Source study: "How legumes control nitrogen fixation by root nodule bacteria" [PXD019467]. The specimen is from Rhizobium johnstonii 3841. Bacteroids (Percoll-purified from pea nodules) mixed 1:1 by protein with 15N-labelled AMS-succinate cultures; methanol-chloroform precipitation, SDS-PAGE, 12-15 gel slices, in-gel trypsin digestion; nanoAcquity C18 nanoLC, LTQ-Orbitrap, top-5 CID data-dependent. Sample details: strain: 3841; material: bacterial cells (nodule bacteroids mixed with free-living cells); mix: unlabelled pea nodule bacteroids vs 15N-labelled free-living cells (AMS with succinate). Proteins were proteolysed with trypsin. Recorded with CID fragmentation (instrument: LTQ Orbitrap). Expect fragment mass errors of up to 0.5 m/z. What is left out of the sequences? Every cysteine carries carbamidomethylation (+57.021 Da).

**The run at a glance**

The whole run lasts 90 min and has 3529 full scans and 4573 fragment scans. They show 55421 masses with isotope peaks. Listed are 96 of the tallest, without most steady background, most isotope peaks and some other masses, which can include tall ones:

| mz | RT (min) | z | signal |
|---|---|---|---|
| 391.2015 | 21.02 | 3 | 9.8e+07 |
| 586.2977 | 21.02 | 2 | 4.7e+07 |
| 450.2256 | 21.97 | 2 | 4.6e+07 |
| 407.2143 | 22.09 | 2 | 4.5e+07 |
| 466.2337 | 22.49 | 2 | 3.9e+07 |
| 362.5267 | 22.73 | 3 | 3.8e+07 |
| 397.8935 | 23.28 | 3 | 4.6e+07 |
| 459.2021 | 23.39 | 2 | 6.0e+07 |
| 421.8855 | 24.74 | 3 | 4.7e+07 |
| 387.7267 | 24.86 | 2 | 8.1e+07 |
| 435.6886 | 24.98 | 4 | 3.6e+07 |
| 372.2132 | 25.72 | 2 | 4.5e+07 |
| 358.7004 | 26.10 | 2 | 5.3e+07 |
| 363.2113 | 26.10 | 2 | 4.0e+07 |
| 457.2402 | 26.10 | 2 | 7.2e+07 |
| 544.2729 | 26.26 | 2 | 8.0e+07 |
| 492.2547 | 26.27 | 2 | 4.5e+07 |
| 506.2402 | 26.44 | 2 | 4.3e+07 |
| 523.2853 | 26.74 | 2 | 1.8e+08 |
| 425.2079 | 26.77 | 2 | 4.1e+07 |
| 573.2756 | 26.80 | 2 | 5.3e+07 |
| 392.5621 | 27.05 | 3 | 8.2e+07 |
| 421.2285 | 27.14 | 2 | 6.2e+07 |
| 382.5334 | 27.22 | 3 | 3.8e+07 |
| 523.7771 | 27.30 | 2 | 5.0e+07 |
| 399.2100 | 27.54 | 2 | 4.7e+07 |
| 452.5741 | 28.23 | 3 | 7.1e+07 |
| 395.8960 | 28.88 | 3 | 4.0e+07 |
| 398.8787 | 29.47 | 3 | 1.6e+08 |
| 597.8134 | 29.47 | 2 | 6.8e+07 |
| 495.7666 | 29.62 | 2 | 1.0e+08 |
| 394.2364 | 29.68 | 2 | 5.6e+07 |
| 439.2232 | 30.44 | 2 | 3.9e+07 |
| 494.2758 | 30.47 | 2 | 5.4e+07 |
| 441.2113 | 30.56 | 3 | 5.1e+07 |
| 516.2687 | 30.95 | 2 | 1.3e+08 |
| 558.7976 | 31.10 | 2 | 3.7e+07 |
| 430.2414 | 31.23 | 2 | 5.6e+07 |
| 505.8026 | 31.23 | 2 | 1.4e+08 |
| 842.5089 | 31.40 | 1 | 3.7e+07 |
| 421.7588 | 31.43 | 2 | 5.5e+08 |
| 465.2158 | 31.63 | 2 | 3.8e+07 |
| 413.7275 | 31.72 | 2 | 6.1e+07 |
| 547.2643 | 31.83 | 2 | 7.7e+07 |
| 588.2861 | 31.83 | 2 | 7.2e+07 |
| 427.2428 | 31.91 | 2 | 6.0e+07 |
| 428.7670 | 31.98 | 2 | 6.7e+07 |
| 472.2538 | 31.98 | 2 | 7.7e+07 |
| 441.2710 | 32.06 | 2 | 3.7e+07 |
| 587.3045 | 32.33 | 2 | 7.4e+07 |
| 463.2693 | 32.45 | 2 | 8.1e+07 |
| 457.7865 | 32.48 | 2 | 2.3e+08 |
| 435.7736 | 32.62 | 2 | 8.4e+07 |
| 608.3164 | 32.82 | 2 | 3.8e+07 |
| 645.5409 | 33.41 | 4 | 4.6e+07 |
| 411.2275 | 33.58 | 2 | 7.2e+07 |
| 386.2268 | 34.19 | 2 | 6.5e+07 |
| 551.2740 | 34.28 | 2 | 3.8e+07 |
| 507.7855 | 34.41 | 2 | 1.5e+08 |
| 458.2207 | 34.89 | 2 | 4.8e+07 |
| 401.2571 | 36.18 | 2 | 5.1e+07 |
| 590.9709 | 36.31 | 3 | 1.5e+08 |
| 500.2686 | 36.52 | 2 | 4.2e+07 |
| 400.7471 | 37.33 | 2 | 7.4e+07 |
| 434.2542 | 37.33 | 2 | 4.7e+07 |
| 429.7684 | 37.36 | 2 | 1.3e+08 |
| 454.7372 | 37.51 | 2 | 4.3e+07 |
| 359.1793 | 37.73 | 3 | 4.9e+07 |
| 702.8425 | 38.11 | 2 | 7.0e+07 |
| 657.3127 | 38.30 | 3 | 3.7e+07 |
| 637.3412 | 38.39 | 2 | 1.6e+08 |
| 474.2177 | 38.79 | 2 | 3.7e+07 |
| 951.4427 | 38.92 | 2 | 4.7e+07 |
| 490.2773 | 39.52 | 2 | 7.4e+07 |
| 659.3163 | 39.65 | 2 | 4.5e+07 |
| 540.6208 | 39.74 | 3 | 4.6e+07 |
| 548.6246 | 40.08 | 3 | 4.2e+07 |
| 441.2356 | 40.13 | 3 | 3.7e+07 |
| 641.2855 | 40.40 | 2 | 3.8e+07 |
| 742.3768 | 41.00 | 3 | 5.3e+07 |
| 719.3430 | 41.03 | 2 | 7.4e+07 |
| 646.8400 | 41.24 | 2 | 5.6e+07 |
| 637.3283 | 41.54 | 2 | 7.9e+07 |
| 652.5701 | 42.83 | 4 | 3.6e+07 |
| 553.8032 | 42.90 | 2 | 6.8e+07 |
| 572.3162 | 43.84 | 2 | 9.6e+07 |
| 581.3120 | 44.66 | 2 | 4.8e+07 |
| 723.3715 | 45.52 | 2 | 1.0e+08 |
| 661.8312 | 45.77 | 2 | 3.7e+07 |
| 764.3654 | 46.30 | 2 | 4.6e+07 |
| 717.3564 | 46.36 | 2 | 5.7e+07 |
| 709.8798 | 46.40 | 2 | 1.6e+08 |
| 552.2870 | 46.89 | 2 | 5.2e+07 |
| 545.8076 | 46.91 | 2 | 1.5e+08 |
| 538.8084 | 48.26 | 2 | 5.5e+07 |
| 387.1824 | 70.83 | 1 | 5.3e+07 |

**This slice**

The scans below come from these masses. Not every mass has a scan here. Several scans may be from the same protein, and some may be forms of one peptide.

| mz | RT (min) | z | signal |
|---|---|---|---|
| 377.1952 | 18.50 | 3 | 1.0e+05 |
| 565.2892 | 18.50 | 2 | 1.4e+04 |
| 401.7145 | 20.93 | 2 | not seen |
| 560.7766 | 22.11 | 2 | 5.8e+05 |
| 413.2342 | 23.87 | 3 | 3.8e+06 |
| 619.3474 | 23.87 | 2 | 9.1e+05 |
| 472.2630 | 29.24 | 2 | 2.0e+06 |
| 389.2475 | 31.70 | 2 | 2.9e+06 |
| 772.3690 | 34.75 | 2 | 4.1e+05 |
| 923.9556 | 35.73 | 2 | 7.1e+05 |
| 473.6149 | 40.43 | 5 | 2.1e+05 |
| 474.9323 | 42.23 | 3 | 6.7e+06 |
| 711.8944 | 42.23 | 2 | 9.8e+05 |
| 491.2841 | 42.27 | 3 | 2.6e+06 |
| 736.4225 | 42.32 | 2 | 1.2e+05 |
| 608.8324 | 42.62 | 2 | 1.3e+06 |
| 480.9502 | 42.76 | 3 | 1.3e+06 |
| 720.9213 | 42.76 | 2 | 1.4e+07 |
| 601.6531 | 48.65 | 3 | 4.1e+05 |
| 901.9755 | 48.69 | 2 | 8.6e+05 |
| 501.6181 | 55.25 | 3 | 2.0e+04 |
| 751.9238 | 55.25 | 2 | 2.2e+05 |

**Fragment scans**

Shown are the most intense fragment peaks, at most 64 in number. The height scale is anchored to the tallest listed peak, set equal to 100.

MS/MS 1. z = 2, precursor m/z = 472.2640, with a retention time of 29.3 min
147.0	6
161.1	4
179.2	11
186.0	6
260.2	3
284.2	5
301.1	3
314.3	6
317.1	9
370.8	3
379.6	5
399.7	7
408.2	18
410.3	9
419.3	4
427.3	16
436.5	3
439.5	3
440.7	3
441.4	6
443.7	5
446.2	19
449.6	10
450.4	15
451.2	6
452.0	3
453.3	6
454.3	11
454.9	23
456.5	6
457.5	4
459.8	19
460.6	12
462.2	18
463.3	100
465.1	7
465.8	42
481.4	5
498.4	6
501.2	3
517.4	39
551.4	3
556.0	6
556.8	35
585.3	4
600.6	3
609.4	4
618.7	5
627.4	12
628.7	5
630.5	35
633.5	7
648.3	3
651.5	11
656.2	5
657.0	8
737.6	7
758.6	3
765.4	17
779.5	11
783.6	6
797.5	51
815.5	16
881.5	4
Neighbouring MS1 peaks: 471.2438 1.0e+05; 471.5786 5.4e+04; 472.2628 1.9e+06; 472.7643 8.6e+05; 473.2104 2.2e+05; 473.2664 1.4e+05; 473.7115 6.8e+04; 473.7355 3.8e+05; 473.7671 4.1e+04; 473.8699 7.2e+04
Possible sequences: {"GAGQLAEGLK": "99%"}
Source protein: Metallo-beta-lactamase domain-containing protein (RL0846, Q1ML12)
Fragment assignments:
y2: 260.2
b4: 314.3
y3: 317.1
y8++: 408.2
b5-NH3: 410.3
b5: 427.3
y4: 446.2
parent-H2O++: 463.3
b6: 498.4
y5: 517.4
b7-H2O: 609.4
b7: 627.4
y6: 630.5
y7: 758.6
b9-H2O: 779.5
b9: 797.5
y8: 815.5

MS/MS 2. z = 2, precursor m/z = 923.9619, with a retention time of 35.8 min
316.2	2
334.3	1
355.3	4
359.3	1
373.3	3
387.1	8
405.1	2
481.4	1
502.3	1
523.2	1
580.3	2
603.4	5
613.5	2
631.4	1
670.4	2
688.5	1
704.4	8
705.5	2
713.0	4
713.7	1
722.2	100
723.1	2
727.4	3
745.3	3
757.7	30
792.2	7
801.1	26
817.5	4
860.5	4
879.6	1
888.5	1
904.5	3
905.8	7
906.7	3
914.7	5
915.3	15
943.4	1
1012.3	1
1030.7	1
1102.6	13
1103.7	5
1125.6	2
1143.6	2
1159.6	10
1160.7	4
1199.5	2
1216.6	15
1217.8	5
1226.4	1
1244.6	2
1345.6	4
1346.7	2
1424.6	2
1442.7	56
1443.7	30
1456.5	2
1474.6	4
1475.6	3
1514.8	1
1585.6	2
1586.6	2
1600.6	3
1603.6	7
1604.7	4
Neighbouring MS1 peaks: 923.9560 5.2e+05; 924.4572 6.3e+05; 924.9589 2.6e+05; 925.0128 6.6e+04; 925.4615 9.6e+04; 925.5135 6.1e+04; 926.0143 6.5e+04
Possible sequences: {"VFSAPEGGPTSLTTEEPK": "99%"}
Source protein: NADH-quinone oxidoreductase subunit E (nqo2, Q1MIL1)
Fragment assignments:
b3-H2O: 316.2
y3-H2O: 355.3
y3: 373.3
b4-H2O: 387.1
b4: 405.1
y6: 704.4
y6 isotope: 705.5
y14-H2O++: 713.0
y14++: 722.2
b8-H2O: 727.4
b8: 745.3
y15++: 757.7
y16++: 801.1
y7: 817.5
y8: 904.5
parent-H2O++: 915.3
y10: 1102.6
y10 isotope: 1103.7
b12-H2O: 1125.6
b12: 1143.6
y11: 1159.6
y11 isotope: 1160.7
y12: 1216.6
y12 isotope: 1217.8
y14: 1442.7
y14 isotope: 1443.7
b15: 1474.6
b15 isotope: 1475.6
b16-H2O: 1585.6
b16-H2O isotope: 1586.6
y16: 1600.6

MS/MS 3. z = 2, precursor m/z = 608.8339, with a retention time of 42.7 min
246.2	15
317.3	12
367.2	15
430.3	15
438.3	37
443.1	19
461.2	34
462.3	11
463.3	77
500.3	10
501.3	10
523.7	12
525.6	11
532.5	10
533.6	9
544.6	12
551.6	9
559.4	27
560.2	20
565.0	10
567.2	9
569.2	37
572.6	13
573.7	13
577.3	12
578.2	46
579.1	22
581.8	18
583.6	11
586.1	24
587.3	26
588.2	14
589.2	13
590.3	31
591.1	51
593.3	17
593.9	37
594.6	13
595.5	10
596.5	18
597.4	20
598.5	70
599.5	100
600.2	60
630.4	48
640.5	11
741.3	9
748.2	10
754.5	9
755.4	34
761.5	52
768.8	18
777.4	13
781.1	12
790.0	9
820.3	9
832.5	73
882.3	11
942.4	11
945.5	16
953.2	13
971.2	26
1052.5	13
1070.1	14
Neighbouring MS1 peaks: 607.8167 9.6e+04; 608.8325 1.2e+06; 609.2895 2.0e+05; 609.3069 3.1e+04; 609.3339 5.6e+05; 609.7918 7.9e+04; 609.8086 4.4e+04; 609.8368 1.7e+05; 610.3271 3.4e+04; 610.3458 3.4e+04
Possible sequences: {"EAALAMAELAVK": "99%"}
Source protein: MYG1 family protein (RL3048, Q1MET9)
Fragment assignments:
y2: 246.2
y3: 317.3
b4-H2O: 367.2
y4: 430.3
b5-H2O: 438.3
y11++: 544.6
y5: 559.4
b6: 587.3
b6 isotope: 588.2
parent-H2O++: 599.5
y6: 630.4
y7: 761.5
y8: 832.5
y9: 945.5
b11-H2O: 1052.5

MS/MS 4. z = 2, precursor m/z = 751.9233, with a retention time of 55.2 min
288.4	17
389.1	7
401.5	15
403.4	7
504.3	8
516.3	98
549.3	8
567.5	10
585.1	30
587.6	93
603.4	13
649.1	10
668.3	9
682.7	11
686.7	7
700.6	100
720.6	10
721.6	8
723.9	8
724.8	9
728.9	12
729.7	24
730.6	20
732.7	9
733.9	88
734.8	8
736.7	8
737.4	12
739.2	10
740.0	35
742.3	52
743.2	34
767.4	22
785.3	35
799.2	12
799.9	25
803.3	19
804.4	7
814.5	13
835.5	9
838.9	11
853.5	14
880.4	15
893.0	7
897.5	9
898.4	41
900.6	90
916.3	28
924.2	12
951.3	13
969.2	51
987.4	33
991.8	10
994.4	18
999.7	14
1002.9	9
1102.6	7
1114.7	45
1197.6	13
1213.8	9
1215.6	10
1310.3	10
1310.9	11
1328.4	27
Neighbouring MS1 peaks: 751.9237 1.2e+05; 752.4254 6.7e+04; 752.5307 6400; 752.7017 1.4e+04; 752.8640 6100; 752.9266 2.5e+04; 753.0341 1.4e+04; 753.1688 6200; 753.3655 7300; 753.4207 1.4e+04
Possible sequences: {"TSTVDVTVLADLLR": "99%"}
Source protein: Inositol-1-monophosphatase (RL2620, Q1MG15)
Fragment assignments:
y2: 288.4
b4: 389.1
y3: 401.5
b5: 504.3
y4: 516.3
y5: 587.6
b6: 603.4
y6: 700.6
b8: 803.3
b8 isotope: 804.4
y8: 900.6
b10: 987.4
y9: 999.7
b11: 1102.6
y10: 1114.7
b12-H2O: 1197.6
y11: 1213.8
b12: 1215.6
b13-H2O: 1310.9

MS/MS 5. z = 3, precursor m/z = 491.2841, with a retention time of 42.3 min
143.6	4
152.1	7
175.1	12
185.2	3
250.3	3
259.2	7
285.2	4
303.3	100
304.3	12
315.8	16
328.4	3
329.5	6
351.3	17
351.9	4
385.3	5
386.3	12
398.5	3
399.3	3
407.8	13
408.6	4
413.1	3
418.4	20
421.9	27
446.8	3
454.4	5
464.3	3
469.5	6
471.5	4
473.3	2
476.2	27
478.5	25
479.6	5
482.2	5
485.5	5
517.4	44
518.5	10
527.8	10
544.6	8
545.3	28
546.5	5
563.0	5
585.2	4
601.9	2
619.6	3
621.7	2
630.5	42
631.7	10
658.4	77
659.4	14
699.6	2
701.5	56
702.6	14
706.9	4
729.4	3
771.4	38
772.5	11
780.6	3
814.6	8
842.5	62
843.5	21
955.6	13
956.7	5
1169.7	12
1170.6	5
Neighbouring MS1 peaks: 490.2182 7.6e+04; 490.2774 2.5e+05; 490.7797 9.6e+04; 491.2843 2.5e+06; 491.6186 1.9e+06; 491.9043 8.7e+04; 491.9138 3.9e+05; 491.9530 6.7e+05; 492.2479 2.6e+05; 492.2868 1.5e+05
Possible sequences: {"RLDCLLAIVDKR": "99%"}
Source protein: Ribose-phosphate pyrophosphokinase (prs, Q1MDM1)
Fragment assignments:
y1: 175.1
y4++: 259.2
y2-H2O: 285.2
y2: 303.3
y5++: 315.8
y6++: 351.3
b3: 385.3
b6++: 386.3
y7++: 407.8
y3: 418.4
b7++: 421.9
b8++: 478.5
y4: 517.4
y4 isotope: 518.5
b9++: 527.8
y9++: 544.6
b4: 545.3
b4 isotope: 546.5
y10++: 601.9
y5: 630.5
y5 isotope: 631.7
y11++ or b5: 658.4
y6: 701.5
y6 isotope: 702.6
b6: 771.4
b6 isotope: 772.5
y7: 814.6
b7: 842.5
b7 isotope: 843.5
b8: 955.6
b8 isotope: 956.7
b10: 1169.7
b10 isotope: 1170.6

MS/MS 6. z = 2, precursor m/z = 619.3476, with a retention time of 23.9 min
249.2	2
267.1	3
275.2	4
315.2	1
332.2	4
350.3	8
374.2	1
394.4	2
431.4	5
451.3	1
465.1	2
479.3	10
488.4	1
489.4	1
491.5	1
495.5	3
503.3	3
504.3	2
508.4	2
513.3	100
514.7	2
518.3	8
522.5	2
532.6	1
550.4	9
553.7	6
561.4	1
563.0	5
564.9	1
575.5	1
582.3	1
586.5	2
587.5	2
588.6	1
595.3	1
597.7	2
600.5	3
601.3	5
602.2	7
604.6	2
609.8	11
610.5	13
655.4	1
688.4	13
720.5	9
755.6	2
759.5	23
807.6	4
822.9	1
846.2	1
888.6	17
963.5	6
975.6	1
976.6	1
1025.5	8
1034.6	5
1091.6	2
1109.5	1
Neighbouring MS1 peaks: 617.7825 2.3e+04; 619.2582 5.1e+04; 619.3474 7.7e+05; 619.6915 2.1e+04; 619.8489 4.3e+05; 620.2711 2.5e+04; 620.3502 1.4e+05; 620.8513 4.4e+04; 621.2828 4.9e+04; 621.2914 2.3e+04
Possible sequences: {"IVHEAAVSGVAGK": "99%"}
Source protein: Dihydropicolinate synthase (pRL120776, Q1M341)
Fragment assignments:
y3: 275.2
b3-H2O: 332.2
b3: 350.3
y5: 431.4
b4: 479.3
y11++: 513.3
y6: 518.3
b5: 550.4
y12++: 563.0
y7-NH3: 600.5
parent-H2O++: 610.5
y8: 688.4
b7: 720.5
y9: 759.5
b8: 807.6
y10: 888.6
b10: 963.5
y11: 1025.5
b11: 1034.6

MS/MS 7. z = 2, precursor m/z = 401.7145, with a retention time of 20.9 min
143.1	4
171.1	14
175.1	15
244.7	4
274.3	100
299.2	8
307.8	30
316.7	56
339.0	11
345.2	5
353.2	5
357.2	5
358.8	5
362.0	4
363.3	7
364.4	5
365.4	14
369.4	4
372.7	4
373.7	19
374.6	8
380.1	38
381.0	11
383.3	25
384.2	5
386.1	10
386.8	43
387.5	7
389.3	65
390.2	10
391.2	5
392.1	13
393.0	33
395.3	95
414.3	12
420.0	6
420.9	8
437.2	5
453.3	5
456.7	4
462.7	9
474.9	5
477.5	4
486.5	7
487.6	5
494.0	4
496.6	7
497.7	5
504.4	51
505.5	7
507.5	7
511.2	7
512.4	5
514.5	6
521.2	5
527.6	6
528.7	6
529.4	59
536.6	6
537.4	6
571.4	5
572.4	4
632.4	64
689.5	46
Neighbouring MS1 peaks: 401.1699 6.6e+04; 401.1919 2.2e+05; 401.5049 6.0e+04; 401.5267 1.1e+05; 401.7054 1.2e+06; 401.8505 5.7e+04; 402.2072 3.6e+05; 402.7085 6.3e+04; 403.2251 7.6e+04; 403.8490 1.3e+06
Possible sequences: {"LGQDDVR": "90%"}
Source protein: Inositol-1-monophosphatase (RL2620, Q1MG15)
Fragment assignments:
b2: 171.1
y1: 175.1
y2: 274.3
b3: 299.2
y5++: 316.7
y3: 389.3
y3 isotope: 390.2
parent-H2O++: 393.0
b4: 414.3
y4: 504.4
y4 isotope: 505.5
b5: 529.4
y5: 632.4
y6: 689.5

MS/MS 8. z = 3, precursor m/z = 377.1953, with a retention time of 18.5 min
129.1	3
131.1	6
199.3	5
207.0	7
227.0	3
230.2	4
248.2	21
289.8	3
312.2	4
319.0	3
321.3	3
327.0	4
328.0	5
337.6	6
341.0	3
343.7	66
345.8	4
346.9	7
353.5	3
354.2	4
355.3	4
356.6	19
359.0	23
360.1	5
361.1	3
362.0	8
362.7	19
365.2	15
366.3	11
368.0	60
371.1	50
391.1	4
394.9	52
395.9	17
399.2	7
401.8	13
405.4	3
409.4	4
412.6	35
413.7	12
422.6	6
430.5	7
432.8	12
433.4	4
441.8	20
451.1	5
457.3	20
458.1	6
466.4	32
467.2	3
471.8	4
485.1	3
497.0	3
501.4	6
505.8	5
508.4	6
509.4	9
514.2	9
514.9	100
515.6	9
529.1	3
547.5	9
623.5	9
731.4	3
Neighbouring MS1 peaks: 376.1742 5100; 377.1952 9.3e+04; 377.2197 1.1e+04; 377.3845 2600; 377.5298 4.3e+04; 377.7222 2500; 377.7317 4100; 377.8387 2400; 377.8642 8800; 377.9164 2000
Possible sequences: {"TPEAPKEETK": "99%"}
Source protein: DUF937 domain-containing protein (RL0853, Q1ML05)
Fragment assignments:
y2: 248.2
b3: 328.0
y9+++: 343.7
b4: 399.2
y7++: 401.8
b8-H2O++: 432.8
b8++: 441.8
y8-H2O++: 457.3
y8++: 466.4
y9++: 514.9
y6: 731.4

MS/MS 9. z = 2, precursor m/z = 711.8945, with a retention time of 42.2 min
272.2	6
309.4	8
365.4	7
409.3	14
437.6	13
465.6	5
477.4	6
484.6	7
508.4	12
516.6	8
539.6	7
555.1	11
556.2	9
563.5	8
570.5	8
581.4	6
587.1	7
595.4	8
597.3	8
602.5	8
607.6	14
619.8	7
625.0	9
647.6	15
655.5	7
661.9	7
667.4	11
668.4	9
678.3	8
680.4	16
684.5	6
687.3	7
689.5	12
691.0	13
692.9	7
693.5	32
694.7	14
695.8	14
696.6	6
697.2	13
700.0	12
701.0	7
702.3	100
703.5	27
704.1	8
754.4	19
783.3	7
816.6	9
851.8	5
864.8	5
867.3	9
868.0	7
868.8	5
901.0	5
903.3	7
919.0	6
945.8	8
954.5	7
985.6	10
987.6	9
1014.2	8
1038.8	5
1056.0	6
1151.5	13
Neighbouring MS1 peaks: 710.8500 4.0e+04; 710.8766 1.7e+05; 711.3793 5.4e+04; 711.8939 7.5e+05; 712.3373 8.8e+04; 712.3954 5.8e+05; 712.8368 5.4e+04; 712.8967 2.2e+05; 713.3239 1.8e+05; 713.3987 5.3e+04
Possible sequences: {"AGADQLLFVVHPR": "99%"}
Source protein: MYG1 family protein (RL3048, Q1MET9)
Fragment assignments:
y2: 272.2
y3: 409.3
y4: 508.4
y9++: 555.1
y5: 607.6
b12++: 625.0
y6: 754.4
b8: 816.6
b11: 1151.5

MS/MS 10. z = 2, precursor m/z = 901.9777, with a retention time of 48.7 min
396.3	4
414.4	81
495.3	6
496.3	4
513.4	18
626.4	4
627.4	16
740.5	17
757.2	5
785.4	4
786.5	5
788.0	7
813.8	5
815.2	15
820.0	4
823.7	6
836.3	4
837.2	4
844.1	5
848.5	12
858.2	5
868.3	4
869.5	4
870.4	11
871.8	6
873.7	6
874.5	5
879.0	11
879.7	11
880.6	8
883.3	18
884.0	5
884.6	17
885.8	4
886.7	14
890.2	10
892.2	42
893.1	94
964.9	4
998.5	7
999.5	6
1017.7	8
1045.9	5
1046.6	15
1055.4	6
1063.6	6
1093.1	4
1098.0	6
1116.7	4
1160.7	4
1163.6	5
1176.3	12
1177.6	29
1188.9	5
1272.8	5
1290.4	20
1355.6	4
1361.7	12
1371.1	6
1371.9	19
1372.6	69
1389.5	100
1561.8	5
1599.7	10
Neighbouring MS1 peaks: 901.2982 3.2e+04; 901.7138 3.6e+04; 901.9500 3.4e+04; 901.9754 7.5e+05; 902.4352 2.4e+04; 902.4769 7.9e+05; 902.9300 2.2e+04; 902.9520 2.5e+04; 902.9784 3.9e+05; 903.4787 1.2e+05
Possible sequences: {"QLAEAICNYLNVPLGK": "99%"}
Source protein: Ribose-phosphate pyrophosphokinase (prs, Q1MDM1)
Fragment assignments:
y4-H2O: 396.3
y4: 414.4
y5 or b5: 513.4
b6: 626.4
y6: 627.4
y7: 740.5
b7: 786.5
b8-NH3: 883.3
parent-H2O++: 893.1
y9: 1017.7
b9: 1063.6
b10: 1176.3
y10: 1177.6
b11 or y11: 1290.4
y12: 1361.7
b12-NH3: 1372.6
b12: 1389.5
y14: 1561.8
b14: 1599.7

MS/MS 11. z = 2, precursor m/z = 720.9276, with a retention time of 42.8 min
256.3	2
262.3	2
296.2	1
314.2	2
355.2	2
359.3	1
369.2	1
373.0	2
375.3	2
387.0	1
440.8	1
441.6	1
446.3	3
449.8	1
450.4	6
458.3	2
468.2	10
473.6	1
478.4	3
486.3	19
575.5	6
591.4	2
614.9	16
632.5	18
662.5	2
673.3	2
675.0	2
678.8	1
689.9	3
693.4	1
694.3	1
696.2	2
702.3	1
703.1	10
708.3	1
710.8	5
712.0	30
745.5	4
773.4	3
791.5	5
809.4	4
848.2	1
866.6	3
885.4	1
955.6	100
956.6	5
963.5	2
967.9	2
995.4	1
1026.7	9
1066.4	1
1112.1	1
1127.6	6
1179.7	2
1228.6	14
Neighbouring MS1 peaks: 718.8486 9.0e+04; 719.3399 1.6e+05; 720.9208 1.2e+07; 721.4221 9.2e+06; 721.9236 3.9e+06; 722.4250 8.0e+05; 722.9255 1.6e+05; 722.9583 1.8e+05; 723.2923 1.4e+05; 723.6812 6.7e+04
Possible sequences: {"IVTTAPLIGEAISR": "99%"}
Source protein: Ribose-phosphate pyrophosphokinase (prs, Q1MDM1)
Fragment assignments:
y2: 262.3
y4: 446.3
a5: 458.3
b5-H2O: 468.2
y9++: 478.4
b5: 486.3
y5: 575.5
y12++: 614.9
y6: 632.5
parent-H2O++: 712.0
y7: 745.5
b8-H2O: 791.5
b9: 866.6
y9: 955.6
y9 isotope: 956.6
y10: 1026.7
y11: 1127.6
y12: 1228.6

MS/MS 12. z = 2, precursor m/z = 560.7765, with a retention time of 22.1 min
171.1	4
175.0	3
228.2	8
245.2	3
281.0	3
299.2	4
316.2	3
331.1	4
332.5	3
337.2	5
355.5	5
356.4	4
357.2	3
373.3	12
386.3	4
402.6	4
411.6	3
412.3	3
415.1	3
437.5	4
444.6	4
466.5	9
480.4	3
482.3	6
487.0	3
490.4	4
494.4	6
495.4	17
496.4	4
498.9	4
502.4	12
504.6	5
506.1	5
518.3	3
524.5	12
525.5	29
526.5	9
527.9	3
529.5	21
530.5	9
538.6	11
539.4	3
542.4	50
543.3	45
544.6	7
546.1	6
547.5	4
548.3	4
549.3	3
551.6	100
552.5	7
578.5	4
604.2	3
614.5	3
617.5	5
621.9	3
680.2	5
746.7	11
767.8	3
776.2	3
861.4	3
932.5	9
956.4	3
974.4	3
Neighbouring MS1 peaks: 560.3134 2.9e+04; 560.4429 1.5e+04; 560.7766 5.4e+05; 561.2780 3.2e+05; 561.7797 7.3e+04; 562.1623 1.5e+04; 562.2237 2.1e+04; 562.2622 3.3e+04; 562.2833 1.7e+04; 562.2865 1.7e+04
Possible sequences: {"STDAETNAALK": "95%"}
Source protein: NADH-quinone oxidoreductase subunit E (nqo2, Q1MIL1)
Fragment assignments:
b2-H2O: 171.1
y4: 402.6
parent-H2O++: 551.6
y6: 617.5
y7: 746.7
b9: 861.4
y9: 932.5

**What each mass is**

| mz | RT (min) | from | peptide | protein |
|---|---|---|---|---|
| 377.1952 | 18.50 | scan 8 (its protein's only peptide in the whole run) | TPEAPKEETK | DUF937 domain-containing protein (Q1ML05) (rests on one peptide) |
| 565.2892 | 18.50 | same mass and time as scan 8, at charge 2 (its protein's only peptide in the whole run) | TPEAPKEETK | DUF937 domain-containing protein (Q1ML05) (rests on one peptide) |
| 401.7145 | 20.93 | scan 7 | LGQDDVR | Inositol-1-monophosphatase (Q1MG15) |
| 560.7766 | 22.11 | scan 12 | STDAETNAALK | nqo2 |
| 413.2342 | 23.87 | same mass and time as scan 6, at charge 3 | IVHEAAVSGVAGK | Dihydropicolinate synthase (Q1M341) |
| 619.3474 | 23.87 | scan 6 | IVHEAAVSGVAGK | Dihydropicolinate synthase (Q1M341) |
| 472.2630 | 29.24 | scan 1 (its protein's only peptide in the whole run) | GAGQLAEGLK | Metallo-beta-lactamase domain-containing protein (Q1ML12) (rests on one peptide) |
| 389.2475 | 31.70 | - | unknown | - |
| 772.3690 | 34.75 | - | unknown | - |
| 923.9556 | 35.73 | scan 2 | VFSAPEGGPTSLTTEEPK | nqo2 |
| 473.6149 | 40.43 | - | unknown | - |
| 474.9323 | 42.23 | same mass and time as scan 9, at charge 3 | AGADQLLFVVHPR | MYG1 family protein (Q1MET9) |
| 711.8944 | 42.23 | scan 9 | AGADQLLFVVHPR | MYG1 family protein (Q1MET9) |
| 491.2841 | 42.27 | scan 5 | RLDCLLAIVDKR | prs |
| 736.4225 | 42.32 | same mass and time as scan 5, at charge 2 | RLDCLLAIVDKR | prs |
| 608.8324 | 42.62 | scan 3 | EAALAMAELAVK | MYG1 family protein (Q1MET9) |
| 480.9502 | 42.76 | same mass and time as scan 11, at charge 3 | IVTTAPLIGEAISR | prs |
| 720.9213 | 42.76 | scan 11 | IVTTAPLIGEAISR | prs |
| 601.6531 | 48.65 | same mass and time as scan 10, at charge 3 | QLAEAICNYLNVPLGK | prs |
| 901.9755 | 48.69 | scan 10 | QLAEAICNYLNVPLGK | prs |
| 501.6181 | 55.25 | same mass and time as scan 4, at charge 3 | TSTVDVTVLADLLR | Inositol-1-monophosphatase (Q1MG15) |
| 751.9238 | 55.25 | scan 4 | TSTVDVTVLADLLR | Inositol-1-monophosphatase (Q1MG15) |

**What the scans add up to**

- Scans 2 and 12: 2 peptides of NADH-quinone oxidoreductase subunit E (nqo2, Q1MIL1). These scans cover residues 189-206 and 238-248 of its 388 residues.
- Scans 3 and 9: 2 peptides of MYG1 family protein (RL3048, Q1MET9). These scans cover residues 218-230 and 289-300 of its 313 residues.
- Scans 4 and 7: 2 peptides of Inositol-1-monophosphatase (RL2620, Q1MG15). These scans cover residues 2-15 and 29-35 of its 274 residues.
- Scans 5, 10 and 11: 3 peptides of Ribose-phosphate pyrophosphokinase (prs, Q1MDM1). These scans cover residues 11-26, 180-191 and 285-298 of its 310 residues.